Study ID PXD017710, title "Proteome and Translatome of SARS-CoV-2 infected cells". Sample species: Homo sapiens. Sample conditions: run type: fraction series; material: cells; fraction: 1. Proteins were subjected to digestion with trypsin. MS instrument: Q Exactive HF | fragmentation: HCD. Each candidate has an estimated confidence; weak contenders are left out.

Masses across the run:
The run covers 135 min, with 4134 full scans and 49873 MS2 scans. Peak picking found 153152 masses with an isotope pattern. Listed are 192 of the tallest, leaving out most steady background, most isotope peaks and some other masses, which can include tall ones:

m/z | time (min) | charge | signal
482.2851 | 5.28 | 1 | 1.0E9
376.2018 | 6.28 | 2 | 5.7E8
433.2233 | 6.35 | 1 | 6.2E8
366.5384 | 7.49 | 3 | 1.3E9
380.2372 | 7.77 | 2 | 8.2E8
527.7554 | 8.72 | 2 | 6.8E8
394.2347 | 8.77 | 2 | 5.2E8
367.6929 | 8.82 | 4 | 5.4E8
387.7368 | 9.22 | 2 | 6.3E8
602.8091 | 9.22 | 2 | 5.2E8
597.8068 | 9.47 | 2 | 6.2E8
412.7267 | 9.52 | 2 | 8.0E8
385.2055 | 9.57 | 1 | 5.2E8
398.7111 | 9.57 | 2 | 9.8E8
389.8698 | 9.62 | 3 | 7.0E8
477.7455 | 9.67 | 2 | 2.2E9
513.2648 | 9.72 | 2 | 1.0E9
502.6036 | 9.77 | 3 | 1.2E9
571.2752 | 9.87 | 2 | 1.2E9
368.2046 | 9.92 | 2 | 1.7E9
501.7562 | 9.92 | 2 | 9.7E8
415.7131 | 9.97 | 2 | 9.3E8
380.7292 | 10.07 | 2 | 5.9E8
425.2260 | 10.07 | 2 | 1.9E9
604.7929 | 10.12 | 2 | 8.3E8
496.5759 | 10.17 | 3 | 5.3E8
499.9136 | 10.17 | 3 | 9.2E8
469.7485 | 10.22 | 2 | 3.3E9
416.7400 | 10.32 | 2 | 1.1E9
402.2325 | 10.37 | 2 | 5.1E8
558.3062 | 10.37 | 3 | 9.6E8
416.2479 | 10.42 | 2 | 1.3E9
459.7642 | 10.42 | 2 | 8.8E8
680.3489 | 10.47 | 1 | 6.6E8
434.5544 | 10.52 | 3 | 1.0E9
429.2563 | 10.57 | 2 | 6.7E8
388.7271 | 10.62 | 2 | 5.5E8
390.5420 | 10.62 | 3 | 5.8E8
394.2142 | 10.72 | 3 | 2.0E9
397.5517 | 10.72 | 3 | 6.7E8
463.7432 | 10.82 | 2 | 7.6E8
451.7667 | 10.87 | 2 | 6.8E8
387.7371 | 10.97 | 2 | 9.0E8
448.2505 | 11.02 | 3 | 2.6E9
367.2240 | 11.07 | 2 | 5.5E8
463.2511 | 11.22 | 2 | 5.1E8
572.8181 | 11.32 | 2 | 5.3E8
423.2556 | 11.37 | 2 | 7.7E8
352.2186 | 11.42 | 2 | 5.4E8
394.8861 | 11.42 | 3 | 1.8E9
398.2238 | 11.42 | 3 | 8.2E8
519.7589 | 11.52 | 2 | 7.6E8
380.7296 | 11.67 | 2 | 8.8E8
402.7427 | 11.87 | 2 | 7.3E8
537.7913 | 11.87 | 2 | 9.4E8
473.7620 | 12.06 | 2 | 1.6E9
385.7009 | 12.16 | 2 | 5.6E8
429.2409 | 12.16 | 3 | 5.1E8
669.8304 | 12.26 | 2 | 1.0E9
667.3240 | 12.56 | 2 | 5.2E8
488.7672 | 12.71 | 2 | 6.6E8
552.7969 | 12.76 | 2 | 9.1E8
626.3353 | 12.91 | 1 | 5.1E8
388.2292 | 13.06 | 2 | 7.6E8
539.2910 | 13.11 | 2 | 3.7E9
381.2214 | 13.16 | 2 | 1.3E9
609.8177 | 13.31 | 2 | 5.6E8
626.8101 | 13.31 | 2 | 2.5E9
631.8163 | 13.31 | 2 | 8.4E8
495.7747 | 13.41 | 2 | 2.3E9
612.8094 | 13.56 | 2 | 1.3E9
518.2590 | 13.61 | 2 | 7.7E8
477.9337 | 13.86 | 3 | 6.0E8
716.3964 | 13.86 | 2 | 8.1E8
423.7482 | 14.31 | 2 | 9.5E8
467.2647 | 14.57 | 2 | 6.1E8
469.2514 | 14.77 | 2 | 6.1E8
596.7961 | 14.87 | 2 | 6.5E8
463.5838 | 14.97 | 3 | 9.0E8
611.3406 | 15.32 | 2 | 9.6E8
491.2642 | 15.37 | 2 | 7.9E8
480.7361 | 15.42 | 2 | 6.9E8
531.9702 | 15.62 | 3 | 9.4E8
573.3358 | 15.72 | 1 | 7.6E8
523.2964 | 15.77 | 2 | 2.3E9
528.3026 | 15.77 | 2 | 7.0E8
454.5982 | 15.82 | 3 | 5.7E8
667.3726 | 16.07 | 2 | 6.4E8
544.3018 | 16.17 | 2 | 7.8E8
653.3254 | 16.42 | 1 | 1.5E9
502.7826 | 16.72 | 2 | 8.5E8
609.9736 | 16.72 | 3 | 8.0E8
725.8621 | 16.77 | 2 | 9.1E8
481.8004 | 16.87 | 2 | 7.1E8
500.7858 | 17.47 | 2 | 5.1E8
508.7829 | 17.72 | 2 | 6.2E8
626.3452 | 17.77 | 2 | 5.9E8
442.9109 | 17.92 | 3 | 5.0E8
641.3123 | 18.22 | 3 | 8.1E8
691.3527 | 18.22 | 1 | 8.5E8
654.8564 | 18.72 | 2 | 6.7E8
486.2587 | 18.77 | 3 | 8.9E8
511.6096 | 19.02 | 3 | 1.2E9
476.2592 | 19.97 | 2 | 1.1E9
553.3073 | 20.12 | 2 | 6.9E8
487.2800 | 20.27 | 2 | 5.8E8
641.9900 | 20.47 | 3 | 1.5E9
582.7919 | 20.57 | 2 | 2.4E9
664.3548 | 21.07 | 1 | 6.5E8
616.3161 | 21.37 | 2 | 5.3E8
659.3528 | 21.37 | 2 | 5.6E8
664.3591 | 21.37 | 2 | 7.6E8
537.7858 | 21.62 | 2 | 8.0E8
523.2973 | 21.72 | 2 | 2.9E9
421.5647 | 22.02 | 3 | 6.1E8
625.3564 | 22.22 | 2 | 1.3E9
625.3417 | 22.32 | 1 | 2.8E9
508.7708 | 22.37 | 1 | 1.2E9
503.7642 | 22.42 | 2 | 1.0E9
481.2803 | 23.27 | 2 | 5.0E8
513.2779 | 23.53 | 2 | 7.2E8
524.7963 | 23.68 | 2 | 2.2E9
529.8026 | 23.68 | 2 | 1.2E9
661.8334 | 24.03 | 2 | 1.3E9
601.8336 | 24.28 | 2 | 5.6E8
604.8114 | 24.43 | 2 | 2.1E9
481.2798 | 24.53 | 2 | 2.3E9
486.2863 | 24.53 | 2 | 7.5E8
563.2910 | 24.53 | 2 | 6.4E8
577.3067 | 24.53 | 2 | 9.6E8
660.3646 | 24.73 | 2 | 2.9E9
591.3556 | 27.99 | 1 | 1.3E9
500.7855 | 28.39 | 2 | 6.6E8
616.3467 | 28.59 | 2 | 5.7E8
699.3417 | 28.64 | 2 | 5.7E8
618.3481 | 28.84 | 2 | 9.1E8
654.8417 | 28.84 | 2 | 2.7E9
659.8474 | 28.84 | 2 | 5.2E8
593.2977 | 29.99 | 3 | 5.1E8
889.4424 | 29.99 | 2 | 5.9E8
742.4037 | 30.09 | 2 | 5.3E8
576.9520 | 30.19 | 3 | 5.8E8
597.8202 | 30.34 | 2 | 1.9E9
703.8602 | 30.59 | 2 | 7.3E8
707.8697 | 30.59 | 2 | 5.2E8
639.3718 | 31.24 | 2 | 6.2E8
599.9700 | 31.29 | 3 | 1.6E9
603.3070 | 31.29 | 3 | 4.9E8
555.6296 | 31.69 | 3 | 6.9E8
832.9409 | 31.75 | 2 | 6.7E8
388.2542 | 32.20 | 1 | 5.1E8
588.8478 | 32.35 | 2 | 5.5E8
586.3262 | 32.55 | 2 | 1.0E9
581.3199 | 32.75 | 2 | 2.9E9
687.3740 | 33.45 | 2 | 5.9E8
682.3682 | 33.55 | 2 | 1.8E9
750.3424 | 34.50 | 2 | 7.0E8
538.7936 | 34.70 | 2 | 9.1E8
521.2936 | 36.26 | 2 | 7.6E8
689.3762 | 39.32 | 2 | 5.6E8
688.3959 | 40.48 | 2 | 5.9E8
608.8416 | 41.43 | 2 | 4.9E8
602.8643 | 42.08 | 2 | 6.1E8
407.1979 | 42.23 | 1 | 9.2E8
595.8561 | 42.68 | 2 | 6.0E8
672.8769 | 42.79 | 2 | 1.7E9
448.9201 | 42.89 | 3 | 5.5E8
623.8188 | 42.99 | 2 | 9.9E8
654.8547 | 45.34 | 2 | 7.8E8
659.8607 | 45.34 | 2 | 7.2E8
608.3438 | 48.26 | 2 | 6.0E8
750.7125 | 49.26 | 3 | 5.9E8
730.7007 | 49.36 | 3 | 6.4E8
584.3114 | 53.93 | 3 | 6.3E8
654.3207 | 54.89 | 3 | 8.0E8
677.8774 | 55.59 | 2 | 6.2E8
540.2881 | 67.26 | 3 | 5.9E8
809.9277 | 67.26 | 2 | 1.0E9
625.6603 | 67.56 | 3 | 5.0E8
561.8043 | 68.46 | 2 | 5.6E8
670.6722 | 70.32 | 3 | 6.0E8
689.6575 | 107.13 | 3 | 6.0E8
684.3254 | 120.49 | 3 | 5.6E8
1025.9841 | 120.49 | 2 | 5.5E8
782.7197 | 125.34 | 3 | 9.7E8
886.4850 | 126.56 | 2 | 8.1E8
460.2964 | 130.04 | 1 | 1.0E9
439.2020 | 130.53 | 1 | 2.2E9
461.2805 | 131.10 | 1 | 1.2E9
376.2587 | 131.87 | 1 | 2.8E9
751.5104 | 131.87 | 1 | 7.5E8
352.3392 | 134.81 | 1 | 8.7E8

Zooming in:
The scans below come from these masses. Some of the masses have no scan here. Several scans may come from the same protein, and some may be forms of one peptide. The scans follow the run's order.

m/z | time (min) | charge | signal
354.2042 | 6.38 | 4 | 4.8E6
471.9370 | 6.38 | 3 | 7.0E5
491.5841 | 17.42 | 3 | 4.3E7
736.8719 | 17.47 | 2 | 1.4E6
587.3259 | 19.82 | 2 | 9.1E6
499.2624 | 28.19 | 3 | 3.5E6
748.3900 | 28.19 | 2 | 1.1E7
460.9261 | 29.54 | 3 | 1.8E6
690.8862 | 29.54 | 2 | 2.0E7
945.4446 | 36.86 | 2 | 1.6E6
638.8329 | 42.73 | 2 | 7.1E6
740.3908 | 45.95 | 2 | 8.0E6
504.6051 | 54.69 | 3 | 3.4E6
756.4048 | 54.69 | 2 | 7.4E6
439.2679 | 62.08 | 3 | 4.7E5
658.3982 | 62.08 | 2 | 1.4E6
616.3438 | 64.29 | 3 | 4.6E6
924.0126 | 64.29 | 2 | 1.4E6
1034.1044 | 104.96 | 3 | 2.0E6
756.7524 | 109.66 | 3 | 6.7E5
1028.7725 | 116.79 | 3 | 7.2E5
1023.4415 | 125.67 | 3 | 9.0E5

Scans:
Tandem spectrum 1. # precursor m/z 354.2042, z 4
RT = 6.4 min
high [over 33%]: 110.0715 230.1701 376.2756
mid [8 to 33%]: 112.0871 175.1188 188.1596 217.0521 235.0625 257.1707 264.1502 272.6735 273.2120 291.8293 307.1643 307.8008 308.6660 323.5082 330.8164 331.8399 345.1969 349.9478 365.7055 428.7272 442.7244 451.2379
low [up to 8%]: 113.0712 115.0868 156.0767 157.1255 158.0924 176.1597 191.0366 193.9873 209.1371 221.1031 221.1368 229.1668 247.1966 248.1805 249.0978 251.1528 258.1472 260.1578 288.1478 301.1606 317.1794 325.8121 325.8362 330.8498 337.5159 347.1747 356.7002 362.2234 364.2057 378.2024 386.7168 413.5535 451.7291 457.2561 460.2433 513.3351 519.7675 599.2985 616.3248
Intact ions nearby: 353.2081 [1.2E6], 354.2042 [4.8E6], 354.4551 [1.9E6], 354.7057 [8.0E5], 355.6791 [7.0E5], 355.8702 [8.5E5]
Proposed peptide: [+229.1629]-DRDREHK[+229.1629]
Probability correct: 99%
Source protein: U1 small nuclear ribonucleoprotein 70 kDa (SNRNP70, P08621)
Fragment ions: 376.2756 y_1, 513.3351 y_2, 257.1707 y_2^2, 457.2561 y_5^2, 345.1969 b_1, 251.1528 b_2^2, 616.3248 b_3, 308.6660 b_3^2, 386.7168 b_4^2, 258.1472 b_4^3, 451.2379 b_5^2, 301.1606 b_5^3, 519.7675 b_6^2, 599.2985 b_3-NH3, 378.2024 b_4-NH3^2, 442.7244 b_5-NH3^2, 349.9478 p-NH3^4, 110.0715 immonium H, 112.0871 immonium R-NH3, 230.1701 cleaved tag

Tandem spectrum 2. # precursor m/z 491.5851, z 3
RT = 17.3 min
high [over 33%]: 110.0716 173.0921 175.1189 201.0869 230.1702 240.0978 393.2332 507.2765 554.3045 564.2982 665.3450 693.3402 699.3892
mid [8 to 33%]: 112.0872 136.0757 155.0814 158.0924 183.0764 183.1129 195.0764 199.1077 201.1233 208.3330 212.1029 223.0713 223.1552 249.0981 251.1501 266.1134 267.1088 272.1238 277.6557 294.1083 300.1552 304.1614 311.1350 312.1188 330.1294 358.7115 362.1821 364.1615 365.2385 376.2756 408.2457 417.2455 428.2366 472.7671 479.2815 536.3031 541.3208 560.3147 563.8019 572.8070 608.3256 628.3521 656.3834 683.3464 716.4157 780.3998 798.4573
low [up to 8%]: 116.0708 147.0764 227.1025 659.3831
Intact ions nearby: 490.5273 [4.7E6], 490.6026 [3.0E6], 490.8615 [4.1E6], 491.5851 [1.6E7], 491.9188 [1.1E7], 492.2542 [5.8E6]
Proposed peptide: [+229.1629]-YNGEPEHIER
Probability correct: 99%
Source protein: Delta(14)-sterol reductase LBR (LBR, Q14739)
Fragment ions: 175.1189 y_1, 304.1614 y_2, 417.2455 y_3, 554.3045 y_4, 277.6557 y_4^2, 683.3464 y_5, 780.3998 y_6, 393.2332 b_1, 507.2765 b_2, 564.2982 b_3, 693.3402 b_4, 158.0924 y_1-NH3, 365.2385 a_1, 479.2815 a_2, 536.3031 a_3, 665.3450 a_4, 199.1077 internal EP-CO, 223.1552 internal HI-CO, 227.1025 internal EP, 249.0981 internal EH-H2O, 251.1501 internal HI, 267.1088 internal EH, 364.1615 internal PEH, 110.0716 immonium H, 112.0872 immonium R-NH3, 136.0757 immonium Y, 230.1702 cleaved tag

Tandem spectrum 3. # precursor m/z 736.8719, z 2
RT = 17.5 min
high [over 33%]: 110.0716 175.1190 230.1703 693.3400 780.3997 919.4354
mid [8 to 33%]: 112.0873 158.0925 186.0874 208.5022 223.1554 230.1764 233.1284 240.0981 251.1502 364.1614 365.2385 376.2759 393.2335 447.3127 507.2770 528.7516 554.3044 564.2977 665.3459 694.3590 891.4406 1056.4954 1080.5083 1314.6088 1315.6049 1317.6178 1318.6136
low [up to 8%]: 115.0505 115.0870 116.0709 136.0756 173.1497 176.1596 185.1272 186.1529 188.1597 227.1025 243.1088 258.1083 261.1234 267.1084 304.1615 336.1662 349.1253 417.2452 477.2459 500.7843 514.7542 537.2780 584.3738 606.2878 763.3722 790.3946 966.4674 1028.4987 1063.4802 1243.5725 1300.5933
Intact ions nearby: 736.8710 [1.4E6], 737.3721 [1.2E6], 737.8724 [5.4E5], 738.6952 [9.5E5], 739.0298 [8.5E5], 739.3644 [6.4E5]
Same neutral mass as scan 2, in a different charge state and at about the same time. The peaks in common include that scan's b_2, b_3, b_4, y_1, y_2, y_3, y_4 and y_6.
Proposed peptide: [+229.1629]-YNGEPEHIER
Probability correct: 99%
Source protein: Delta(14)-sterol reductase LBR (LBR, Q14739)
Fragment ions: 175.1190 y_1, 304.1615 y_2, 417.2452 y_3, 554.3044 y_4, 780.3997 y_6, 966.4674 y_8, 1080.5083 y_9, 393.2335 b_1, 507.2770 b_2, 564.2977 b_3, 693.3400 b_4, 790.3946 b_5, 919.4354 b_6, 1056.4954 b_7, 528.7516 b_7^2, 158.0925 y_1-NH3, 537.2780 y_4-NH3, 763.3722 y_6-NH3, 1063.4802 y_9-NH3, 365.2385 a_1, 665.3459 a_4, 891.4406 a_6, 1028.4987 a_7, 223.1554 internal HI-CO, 227.1025 internal EP, 251.1502 internal HI, 267.1084 internal EH, 364.1614 internal PEH, 477.2459 internal PEHI, 606.2878 internal PEHIE, 110.0716 immonium H, 112.0873 immonium R-NH3, 136.0756 immonium Y, 230.1703 cleaved tag

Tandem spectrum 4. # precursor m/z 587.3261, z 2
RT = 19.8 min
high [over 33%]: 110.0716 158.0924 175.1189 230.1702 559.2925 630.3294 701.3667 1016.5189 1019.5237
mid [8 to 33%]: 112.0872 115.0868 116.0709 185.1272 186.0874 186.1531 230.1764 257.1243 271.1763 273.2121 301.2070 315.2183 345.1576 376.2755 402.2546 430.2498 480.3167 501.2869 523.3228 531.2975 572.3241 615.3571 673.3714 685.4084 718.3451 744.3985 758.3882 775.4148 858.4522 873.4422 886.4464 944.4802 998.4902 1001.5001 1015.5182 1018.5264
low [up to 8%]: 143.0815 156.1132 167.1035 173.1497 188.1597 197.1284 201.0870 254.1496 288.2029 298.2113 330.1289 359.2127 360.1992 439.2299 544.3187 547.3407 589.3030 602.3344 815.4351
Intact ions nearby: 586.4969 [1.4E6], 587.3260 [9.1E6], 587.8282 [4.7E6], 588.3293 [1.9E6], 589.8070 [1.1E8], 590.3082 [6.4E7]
Proposed peptide: [+229.1629]-AEEAAGQLR
Probability correct: 99%
Source protein: Retinol dehydrogenase 14 (RDH14, Q9HBH5)
Fragment ions: 175.1189 y_1, 288.2029 y_2, 544.3187 y_5, 615.3571 y_6, 744.3985 y_7, 873.4422 y_8, 301.2070 b_1, 430.2498 b_2, 559.2925 b_3, 630.3294 b_4, 701.3667 b_5, 758.3882 b_6, 886.4464 b_7, 158.0924 y_1-NH3, 271.1763 y_2-NH3, 273.2121 a_1, 402.2546 a_2, 531.2975 a_3, 602.3344 a_4, 673.3714 a_5, 858.4522 a_7, 115.0868 internal AA-CO, 143.0815 internal AA, 186.0874 internal GQ, 201.0870 internal EA, 257.1243 internal AGQ, 330.1289 internal EEA, 112.0872 immonium R-NH3, 230.1702 cleaved tag

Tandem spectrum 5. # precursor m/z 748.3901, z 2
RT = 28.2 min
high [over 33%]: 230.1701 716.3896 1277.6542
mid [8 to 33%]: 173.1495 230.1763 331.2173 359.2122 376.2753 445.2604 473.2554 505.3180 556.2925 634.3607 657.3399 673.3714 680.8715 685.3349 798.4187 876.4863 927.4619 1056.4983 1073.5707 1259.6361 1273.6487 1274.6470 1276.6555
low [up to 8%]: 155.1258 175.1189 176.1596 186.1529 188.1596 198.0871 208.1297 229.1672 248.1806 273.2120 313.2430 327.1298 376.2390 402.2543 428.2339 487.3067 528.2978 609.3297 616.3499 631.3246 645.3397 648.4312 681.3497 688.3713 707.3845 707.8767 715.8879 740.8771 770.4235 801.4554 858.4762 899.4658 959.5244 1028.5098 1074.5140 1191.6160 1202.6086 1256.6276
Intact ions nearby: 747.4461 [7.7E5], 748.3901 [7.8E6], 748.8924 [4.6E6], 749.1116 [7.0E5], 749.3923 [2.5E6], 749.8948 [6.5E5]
Proposed peptide: [+229.1629]-ENM[+15.9949]ELEEK[+229.1629]
Probability correct: 99%
Source protein: SWI/SNF-related matrix-associated actin-dependent regulator of chromatin subfamily A member 5 (SMARCA5, O60264)
Fragment ions: 376.2753 y_1, 505.3180 y_2, 634.3607 y_3, 876.4863 y_5, 359.2122 b_1, 473.2554 b_2, 487.3067 y_2-H2O, 616.3499 y_3-H2O, 858.4762 y_5-H2O, 959.5244 y_6-CH4SO, 1073.5707 y_7-CH4SO, 556.2925 b_3-CH4SO, 685.3349 b_4-CH4SO, 798.4187 b_5-CH4SO, 927.4619 b_6-CH4SO, 1056.4983 b_7-CH4SO, 331.2173 a_1, 445.2604 a_2, 716.3896 p-CH4SO^2, 230.1701 cleaved tag

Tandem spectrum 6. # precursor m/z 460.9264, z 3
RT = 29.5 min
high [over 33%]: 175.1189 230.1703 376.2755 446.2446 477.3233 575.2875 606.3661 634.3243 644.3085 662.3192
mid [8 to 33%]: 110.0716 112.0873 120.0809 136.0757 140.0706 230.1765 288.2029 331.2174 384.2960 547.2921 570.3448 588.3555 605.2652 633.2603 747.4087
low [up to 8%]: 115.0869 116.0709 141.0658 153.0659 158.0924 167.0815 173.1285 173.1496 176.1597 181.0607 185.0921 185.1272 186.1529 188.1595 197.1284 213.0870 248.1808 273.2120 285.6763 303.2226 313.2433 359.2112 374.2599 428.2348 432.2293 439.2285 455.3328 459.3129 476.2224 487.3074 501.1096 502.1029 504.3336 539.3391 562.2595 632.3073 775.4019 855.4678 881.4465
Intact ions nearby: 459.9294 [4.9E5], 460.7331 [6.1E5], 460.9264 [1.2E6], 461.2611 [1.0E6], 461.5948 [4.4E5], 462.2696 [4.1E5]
Proposed peptide: [+229.1629]-TDESIETK[+229.1629]
Probability correct: 99%
Source protein: Succinate dehydrogenase assembly factor 2, mitochondrial (SDHAF2, Q9NX18)
Fragment ions: 376.2755 y_1, 477.3233 y_2, 606.3661 y_3, 331.2174 b_1, 446.2446 b_2, 575.2875 b_3, 662.3192 b_4, 775.4019 b_5, 459.3129 y_2-H2O, 588.3555 y_3-H2O, 428.2348 b_2-H2O, 644.3085 b_4-H2O, 303.2226 a_1, 547.2921 a_3, 634.3243 a_4, 747.4087 a_5, 230.1703 cleaved tag

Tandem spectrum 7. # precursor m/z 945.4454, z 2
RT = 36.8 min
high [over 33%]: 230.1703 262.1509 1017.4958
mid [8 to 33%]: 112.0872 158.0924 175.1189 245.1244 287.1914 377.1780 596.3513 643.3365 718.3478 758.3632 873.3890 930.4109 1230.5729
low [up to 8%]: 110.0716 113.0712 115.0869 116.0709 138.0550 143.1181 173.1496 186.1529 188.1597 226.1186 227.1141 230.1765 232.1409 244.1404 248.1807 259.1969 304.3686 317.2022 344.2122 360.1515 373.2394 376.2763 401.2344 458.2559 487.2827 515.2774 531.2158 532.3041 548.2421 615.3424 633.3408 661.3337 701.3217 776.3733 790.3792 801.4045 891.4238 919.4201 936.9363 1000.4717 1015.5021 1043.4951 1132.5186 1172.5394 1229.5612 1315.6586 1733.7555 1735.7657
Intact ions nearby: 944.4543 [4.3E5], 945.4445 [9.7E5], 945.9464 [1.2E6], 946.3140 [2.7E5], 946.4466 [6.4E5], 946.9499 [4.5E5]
Proposed peptide: [+229.1629]-GGGGGQDN[+0.9840]GLEGLGNDSR
Probability correct: 99%
Source protein: U1 small nuclear ribonucleoprotein 70 kDa (SNRNP70, P08621)
Fragment ions: 175.1189 y_1, 262.1509 y_2, 377.1780 y_3, 548.2421 y_5, 718.3478 y_7, 1017.4958 y_10, 1132.5186 y_11, 287.1914 b_1, 344.2122 b_2, 401.2344 b_3, 458.2559 b_4, 515.2774 b_5, 643.3365 b_6, 758.3632 b_7, 873.3890 b_8, 930.4109 b_9, 1043.4951 b_10, 1172.5394 b_11, 1229.5612 b_12, 158.0924 y_1-NH3, 244.1404 y_2-H2O, 245.1244 y_2-NH3, 360.1515 y_3-NH3, 531.2158 y_5-NH3, 701.3217 y_7-NH3, 1000.4717 y_10-NH3, 259.1969 a_1, 373.2394 a_3, 487.2827 a_5, 615.3424 a_6, 1015.5021 a_10, 936.9363 p-NH3^2, 112.0872 immonium R-NH3, 230.1703 cleaved tag

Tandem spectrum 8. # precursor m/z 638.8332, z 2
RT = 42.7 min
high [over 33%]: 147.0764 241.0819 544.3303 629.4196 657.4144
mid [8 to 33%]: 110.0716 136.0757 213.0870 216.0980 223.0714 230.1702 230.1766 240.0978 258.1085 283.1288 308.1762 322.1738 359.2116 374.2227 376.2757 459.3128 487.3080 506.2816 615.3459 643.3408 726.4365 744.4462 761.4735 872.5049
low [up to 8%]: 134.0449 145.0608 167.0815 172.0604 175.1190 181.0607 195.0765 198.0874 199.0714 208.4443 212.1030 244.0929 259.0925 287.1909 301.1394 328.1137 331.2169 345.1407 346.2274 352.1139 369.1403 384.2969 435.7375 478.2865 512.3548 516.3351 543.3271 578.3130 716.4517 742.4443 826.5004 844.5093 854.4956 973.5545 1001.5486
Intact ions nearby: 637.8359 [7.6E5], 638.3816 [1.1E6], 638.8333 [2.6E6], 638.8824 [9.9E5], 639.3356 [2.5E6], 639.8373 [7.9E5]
Proposed peptide: [+229.1629]-GSLGISQEEQ
Probability correct: 99%
Source protein: Maspardin (SPG21, Q9NZD8)
Fragment ions: 147.0764 y_1, 287.1909 b_1, 374.2227 b_2, 487.3080 b_3, 544.3303 b_4, 657.4144 b_5, 744.4462 b_6, 872.5049 b_7, 1001.5486 b_8, 258.1085 y_2-H2O, 259.0925 y_2-NH3, 726.4365 b_6-H2O, 854.4956 b_7-H2O, 346.2274 a_2, 459.3128 a_3, 516.3351 a_4, 629.4196 a_5, 716.4517 a_6, 844.5093 a_7, 973.5545 a_8, 345.1407 internal SQE, 230.1702 cleaved tag

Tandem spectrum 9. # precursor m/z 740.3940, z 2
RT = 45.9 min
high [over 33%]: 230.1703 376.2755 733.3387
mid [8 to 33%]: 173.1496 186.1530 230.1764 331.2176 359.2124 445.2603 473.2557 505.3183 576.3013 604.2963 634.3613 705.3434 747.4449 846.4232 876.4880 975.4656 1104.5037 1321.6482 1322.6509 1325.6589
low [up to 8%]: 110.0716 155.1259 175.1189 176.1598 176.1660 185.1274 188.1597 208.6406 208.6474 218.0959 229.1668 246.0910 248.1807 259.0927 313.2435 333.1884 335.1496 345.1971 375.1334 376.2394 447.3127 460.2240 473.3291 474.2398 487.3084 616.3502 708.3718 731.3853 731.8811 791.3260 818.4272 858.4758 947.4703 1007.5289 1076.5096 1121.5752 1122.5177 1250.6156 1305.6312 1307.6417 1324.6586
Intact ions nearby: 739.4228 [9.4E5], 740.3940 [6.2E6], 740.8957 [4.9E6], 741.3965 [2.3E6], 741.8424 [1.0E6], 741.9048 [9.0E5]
Relative to scan 5, the neutral mass is about 15.99 Da lighter. Shared peaks include scan 5's b_1, b_2, y_1, y_2, y_3 and y_5.
Proposed peptide: [+229.1629]-ENMELEEK[+229.1629]
Probability correct: 99%
Source protein: SWI/SNF-related matrix-associated actin-dependent regulator of chromatin subfamily A member 5 (SMARCA5, O60264)
Fragment ions: 376.2755 y_1, 505.3183 y_2, 634.3613 y_3, 747.4449 y_4, 876.4880 y_5, 1007.5289 y_6, 1121.5752 y_7, 359.2124 b_1, 473.2557 b_2, 604.2963 b_3, 733.3387 b_4, 846.4232 b_5, 975.4656 b_6, 1104.5037 b_7, 487.3084 y_2-H2O, 616.3502 y_3-H2O, 858.4758 y_5-H2O, 331.2176 a_1, 445.2603 a_2, 576.3013 a_3, 705.3434 a_4, 818.4272 a_5, 947.4703 a_6, 1076.5096 a_7, 731.3853 p-H2O^2, 731.8811 p-NH3^2, 218.0959 internal NM-CO, 246.0910 internal NM, 259.0927 internal EE, 375.1334 internal NME, 230.1703 cleaved tag

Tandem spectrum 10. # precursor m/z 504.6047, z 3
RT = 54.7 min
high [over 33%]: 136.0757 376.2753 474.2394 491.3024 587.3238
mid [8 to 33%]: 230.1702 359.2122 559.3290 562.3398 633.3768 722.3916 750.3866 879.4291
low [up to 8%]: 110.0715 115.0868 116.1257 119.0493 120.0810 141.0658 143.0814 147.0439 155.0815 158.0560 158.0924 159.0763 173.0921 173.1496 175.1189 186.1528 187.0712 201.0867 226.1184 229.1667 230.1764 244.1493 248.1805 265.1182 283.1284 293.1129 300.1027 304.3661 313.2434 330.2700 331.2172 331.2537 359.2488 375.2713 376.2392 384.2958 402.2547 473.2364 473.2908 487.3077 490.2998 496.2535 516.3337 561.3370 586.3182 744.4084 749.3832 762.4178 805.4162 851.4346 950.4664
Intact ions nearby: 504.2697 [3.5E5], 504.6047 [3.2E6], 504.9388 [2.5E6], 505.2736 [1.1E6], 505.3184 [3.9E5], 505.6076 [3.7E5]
Proposed peptide: [+229.1629]-EDLYEAADK[+229.1629]
Probability correct: 99%
Source protein: Prostaglandin E synthase 2 (PTGES2, Q9H7Z7)
Fragment ions: 376.2753 y_1, 491.3024 y_2, 562.3398 y_3, 633.3768 y_4, 762.4178 y_5, 359.2122 b_1, 474.2394 b_2, 587.3238 b_3, 750.3866 b_4, 879.4291 b_5, 950.4664 b_6, 359.2488 y_1-NH3, 473.2908 y_2-H2O, 744.4084 y_5-H2O, 331.2172 a_1, 559.3290 a_3, 722.3916 a_4, 851.4346 a_5, 115.0868 internal AA-CO, 143.0814 internal AA, 159.0763 internal AD-CO, 173.0921 internal EA-CO, 187.0712 internal AD, 201.0867 internal EA, 265.1182 internal YE-CO, 293.1129 internal YE, 136.0757 immonium Y, 230.1702 cleaved tag

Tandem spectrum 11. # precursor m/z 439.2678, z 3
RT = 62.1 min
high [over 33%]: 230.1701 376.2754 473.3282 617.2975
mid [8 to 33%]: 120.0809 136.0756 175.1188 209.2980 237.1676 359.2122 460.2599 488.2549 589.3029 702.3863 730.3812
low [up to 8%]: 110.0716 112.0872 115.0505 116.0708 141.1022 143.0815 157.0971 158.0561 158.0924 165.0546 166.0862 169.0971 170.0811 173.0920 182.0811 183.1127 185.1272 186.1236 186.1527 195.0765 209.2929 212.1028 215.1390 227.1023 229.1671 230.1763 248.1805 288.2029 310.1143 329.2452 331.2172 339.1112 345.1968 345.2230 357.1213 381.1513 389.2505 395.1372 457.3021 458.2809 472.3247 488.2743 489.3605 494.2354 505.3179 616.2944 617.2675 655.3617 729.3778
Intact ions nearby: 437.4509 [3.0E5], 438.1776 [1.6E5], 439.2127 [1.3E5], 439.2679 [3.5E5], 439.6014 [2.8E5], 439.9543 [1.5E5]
Proposed peptide: [+229.1629]-EEELLPK[+229.1629]
Probability correct: 95%
Source protein: Retinol dehydrogenase 14 (RDH14, Q9HBH5)
Fragment ions: 376.2754 y_1, 473.3282 y_2, 237.1676 y_2^2, 359.2122 b_1, 488.2549 b_2, 617.2975 b_3, 730.3812 b_4, 331.2172 a_1, 460.2599 a_2, 589.3029 a_3, 702.3863 a_4, 230.1701 cleaved tag

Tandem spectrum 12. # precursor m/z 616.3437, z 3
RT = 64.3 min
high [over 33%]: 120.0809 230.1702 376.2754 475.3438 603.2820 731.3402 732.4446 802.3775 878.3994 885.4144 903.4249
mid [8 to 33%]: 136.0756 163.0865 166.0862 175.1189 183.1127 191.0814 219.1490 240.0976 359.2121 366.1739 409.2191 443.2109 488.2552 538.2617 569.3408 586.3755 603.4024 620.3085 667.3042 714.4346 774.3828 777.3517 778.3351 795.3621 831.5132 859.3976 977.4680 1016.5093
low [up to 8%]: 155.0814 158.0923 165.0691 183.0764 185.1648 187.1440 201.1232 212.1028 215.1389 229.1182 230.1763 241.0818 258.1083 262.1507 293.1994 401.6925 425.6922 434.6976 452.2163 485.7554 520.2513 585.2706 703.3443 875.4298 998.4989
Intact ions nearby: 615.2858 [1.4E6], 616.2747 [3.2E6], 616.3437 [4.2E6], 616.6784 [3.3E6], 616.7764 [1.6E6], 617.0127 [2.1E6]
Proposed peptide: [+229.1629]-EEDQATLVEQVK[+229.1629]
Probability correct: 99%
Source protein: Serine/Arginine-related protein 53 (RSRC1, Q96IZ7)
Fragment ions: 376.2754 y_1, 475.3438 y_2, 603.4024 y_3, 732.4446 y_4, 831.5132 y_5, 359.2121 b_1, 488.2552 b_2, 603.2820 b_3, 731.3402 b_4, 802.3775 b_5, 903.4249 b_6, 1016.5093 b_7, 586.3755 y_3-NH3, 714.4346 y_4-H2O, 585.2706 b_3-H2O, 885.4144 b_6-H2O, 998.4989 b_7-H2O, 703.3443 a_4, 774.3828 a_5, 875.4298 a_6, 187.1440 internal TL-CO, 201.1232 internal VE-CO, 215.1389 internal TL, 229.1182 internal VE, 240.0976 internal EQ-H2O, 258.1083 internal EQ, 230.1702 cleaved tag

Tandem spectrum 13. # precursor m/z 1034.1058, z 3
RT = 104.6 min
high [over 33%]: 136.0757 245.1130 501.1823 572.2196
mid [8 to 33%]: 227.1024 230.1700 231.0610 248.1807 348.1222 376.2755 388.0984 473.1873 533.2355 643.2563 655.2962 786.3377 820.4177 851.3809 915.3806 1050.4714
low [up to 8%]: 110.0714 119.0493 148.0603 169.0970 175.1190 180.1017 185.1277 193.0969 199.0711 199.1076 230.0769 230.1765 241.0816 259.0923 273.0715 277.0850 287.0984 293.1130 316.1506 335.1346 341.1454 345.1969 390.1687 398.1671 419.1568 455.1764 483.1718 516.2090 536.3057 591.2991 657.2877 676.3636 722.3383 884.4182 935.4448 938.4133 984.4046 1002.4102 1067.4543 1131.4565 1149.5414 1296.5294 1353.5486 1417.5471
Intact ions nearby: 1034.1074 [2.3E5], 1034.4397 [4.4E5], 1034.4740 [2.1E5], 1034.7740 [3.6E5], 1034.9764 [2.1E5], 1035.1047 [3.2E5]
Proposed peptide: [+229.1629]-DM[+15.9949]YMESEGGDGYLAPENGYLM[+15.9949]EAAPE
Probability correct: 90%
Source protein: U1 small nuclear ribonucleoprotein 70 kDa (SNRNP70, P08621)
Fragment ions: 148.0603 y_1, 245.1130 y_2, 316.1506 y_3, 345.1969 b_1, 655.2962 b_3, 786.3377 b_4, 915.3806 b_5, 1002.4102 b_6, 1131.4565 b_7, 1417.5471 b_11, 227.1024 y_2-H2O, 591.2991 b_3-CH4SO, 722.3383 b_4-CH4SO, 851.3809 b_5-CH4SO, 938.4133 b_6-CH4SO, 984.4046 b_6-H2O, 1067.4543 b_7-CH4SO, 1296.5294 b_10-CH4SO, 1353.5486 b_11-CH4SO, 230.0769 internal GGD, 287.0984 internal GGDG, 335.1346 internal NGY, 341.1454 internal PEN, 348.1222 internal MES, 390.1687 internal LM[+15.9949]E, 398.1671 internal PENG, 419.1568 internal M[+15.9949]EAA, 136.0757 immonium Y, 230.1700 cleaved tag

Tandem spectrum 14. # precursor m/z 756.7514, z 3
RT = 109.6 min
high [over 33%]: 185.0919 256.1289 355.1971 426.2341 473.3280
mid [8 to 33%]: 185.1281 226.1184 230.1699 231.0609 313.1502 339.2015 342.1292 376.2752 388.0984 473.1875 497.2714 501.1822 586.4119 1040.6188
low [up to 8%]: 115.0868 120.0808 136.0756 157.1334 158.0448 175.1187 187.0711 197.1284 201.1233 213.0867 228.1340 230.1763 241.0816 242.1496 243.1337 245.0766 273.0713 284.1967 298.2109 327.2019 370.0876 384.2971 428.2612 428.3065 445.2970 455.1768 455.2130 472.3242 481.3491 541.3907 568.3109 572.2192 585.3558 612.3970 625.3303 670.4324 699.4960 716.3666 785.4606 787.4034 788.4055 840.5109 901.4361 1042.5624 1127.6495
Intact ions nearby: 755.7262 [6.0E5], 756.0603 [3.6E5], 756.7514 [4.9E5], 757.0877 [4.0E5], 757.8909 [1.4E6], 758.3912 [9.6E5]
Proposed peptide: unknown

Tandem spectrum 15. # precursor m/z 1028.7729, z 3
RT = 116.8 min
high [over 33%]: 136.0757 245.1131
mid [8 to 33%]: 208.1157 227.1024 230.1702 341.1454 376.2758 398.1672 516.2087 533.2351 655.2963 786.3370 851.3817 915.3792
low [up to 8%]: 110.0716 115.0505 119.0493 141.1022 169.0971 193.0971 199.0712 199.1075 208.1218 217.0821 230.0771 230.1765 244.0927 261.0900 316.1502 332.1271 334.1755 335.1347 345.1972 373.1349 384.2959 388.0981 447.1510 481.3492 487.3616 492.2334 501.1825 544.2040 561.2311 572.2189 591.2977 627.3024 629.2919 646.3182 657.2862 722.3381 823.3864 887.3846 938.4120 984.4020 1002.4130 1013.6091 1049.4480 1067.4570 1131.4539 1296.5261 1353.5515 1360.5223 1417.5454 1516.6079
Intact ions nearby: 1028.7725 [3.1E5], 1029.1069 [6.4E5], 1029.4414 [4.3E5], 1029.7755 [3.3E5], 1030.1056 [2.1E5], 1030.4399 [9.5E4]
Compared with scan 13, the neutral mass is about 16.00 Da lighter. Shared peaks include that scan's b_3, b_4, b_5, b_6, b_7, b_11, y_2 and y_3.
Proposed peptide: [+229.1629]-DM[+15.9949]YMESEGGDGYLAPENGYLMEAAPE
Probability correct: 90%
Source protein: U1 small nuclear ribonucleoprotein 70 kDa (SNRNP70, P08621)
Fragment ions: 245.1131 y_2, 316.1502 y_3, 345.1972 b_1, 492.2334 b_2, 655.2963 b_3, 786.3370 b_4, 915.3792 b_5, 1002.4130 b_6, 1131.4539 b_7, 1360.5223 b_10, 1417.5454 b_11, 227.1024 y_2-H2O, 591.2977 b_3-CH4SO, 722.3381 b_4-CH4SO, 851.3817 b_5-CH4SO, 938.4120 b_6-CH4SO, 984.4020 b_6-H2O, 1067.4570 b_7-CH4SO, 1296.5261 b_10-CH4SO, 1353.5515 b_11-CH4SO, 1516.6079 b_12-CH4SO, 627.3024 a_3, 887.3846 a_5, 115.0505 internal GG, 141.1022 internal AP-CO, 169.0971 internal AP, 199.0712 internal ES-H2O, 217.0821 internal ES, 230.0771 internal GGD, 244.0927 internal EN, 261.0900 internal ME, 332.1271 internal MEA, 334.1755 internal GYL, 335.1347 internal NGY, 341.1454 internal PEN, 398.1672 internal PENG, 561.2311 internal PENGY, 136.0757 immonium Y, 230.1702 cleaved tag

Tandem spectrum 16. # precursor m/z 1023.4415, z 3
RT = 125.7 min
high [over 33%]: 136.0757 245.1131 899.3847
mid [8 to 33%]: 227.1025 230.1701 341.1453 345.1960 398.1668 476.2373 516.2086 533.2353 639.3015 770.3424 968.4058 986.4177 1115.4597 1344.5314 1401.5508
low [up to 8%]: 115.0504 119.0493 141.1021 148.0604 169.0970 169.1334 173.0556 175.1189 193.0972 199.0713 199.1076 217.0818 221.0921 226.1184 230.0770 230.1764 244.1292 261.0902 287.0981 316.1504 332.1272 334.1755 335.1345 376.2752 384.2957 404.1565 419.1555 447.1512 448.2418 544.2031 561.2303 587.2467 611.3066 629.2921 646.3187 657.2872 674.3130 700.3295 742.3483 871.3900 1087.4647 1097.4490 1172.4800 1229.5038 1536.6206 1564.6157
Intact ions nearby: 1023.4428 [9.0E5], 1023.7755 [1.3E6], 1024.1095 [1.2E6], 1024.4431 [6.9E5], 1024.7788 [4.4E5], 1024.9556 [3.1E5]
Against scan 15, the neutral mass is about 15.99 Da lighter. Shared peaks include that scan's b_1, y_2 and y_3. Shifted by that mass: scan 15's b_2 to 476.2373, b_3 to 639.3015, b_4 to 770.3424, b_5 to 899.3847, b_6 to 986.4177.
Proposed peptide: [+229.1629]-DMYMESEGGDGYLAPENGYLMEAAPE
Probability correct: 99%
Source protein: U1 small nuclear ribonucleoprotein 70 kDa (SNRNP70, P08621)
Fragment ions: 148.0604 y_1, 245.1131 y_2, 316.1504 y_3, 345.1960 b_1, 476.2373 b_2, 639.3015 b_3, 770.3424 b_4, 899.3847 b_5, 986.4177 b_6, 1115.4597 b_7, 1172.4800 b_8, 1229.5038 b_9, 1344.5314 b_10, 1401.5508 b_11, 1564.6157 b_12, 227.1025 y_2-H2O, 742.3483 y_7-H2O, 968.4058 b_6-H2O, 1097.4490 b_7-H2O, 448.2418 a_2, 611.3066 a_3, 871.3900 a_5, 1087.4647 a_7, 1536.6206 a_12, 115.0504 internal GG, 141.1021 internal AP-CO, 169.0970 internal AP, 173.0556 internal GD, 193.0972 internal GY-CO, 199.0713 internal ES-H2O, 217.0818 internal ES, 221.0921 internal GY, 230.0770 internal GGD, 261.0902 internal ME, 287.0981 internal GGDG, 332.1272 internal MEA, 334.1755 internal GYL, 335.1345 internal NGY, 341.1453 internal PEN, 398.1668 internal PENG, 561.2303 internal PENGY, 674.3130 internal PENGYL, 136.0757 immonium Y, 230.1701 cleaved tag

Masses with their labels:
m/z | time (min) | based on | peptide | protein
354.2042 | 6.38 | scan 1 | [+229.1629]-DRDREHK[+229.1629] | SNRNP70
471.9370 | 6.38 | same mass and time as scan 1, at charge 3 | [+229.1629]-DRDREHK[+229.1629] | SNRNP70
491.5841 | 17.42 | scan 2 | [+229.1629]-YNGEPEHIER | LBR
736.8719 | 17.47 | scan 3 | [+229.1629]-YNGEPEHIER | LBR
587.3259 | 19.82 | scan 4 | [+229.1629]-AEEAAGQLR | RDH14
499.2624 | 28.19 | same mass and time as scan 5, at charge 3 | [+229.1629]-ENM[+15.9949]ELEEK[+229.1629] | SMARCA5
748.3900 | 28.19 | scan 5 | [+229.1629]-ENM[+15.9949]ELEEK[+229.1629] | SMARCA5
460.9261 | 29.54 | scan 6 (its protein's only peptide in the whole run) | [+229.1629]-TDESIETK[+229.1629] | SDHAF2 (rests on one peptide)
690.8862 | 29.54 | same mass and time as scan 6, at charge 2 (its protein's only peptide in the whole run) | [+229.1629]-TDESIETK[+229.1629] | SDHAF2 (rests on one peptide)
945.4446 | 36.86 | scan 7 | [+229.1629]-GGGGGQDN[+0.9840]GLEGLGNDSR | SNRNP70
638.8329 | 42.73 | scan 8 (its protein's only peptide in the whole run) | [+229.1629]-GSLGISQEEQ | SPG21 (rests on one peptide)
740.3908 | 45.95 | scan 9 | [+229.1629]-ENMELEEK[+229.1629] | SMARCA5
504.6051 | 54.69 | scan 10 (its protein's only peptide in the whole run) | [+229.1629]-EDLYEAADK[+229.1629] | PTGES2 (rests on one peptide)
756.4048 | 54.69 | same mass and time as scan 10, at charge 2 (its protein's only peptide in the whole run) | [+229.1629]-EDLYEAADK[+229.1629] | PTGES2 (rests on one peptide)
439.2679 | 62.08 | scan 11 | [+229.1629]-EEELLPK[+229.1629] | RDH14
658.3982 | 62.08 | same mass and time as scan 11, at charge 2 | [+229.1629]-EEELLPK[+229.1629] | RDH14
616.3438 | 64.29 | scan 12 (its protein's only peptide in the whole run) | [+229.1629]-EEDQATLVEQVK[+229.1629] | RSRC1 (rests on one peptide)
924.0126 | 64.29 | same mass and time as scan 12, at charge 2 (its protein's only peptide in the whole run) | [+229.1629]-EEDQATLVEQVK[+229.1629] | RSRC1 (rests on one peptide)
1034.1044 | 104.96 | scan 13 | [+229.1629]-DM[+15.9949]YMESEGGDGYLAPENGYLM[+15.9949]EAAPE | SNRNP70
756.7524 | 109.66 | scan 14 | not assigned | -
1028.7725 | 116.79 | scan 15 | [+229.1629]-DM[+15.9949]YMESEGGDGYLAPENGYLMEAAPE | SNRNP70
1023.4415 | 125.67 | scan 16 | [+229.1629]-DMYMESEGGDGYLAPENGYLMEAAPE | SNRNP70

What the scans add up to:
- Scans 1, 7, 13, 15 and 16: 3 peptides of U1 small nuclear ribonucleoprotein 70 kDa (SNRNP70, P08621). These scans cover residues 373-379 and 394-437 of its 437 residues.
- Scans 4 and 11: 2 peptides of Retinol dehydrogenase 14 (RDH14, Q9HBH5). These scans cover residues 80-88 and 308-314 of its 336 residues.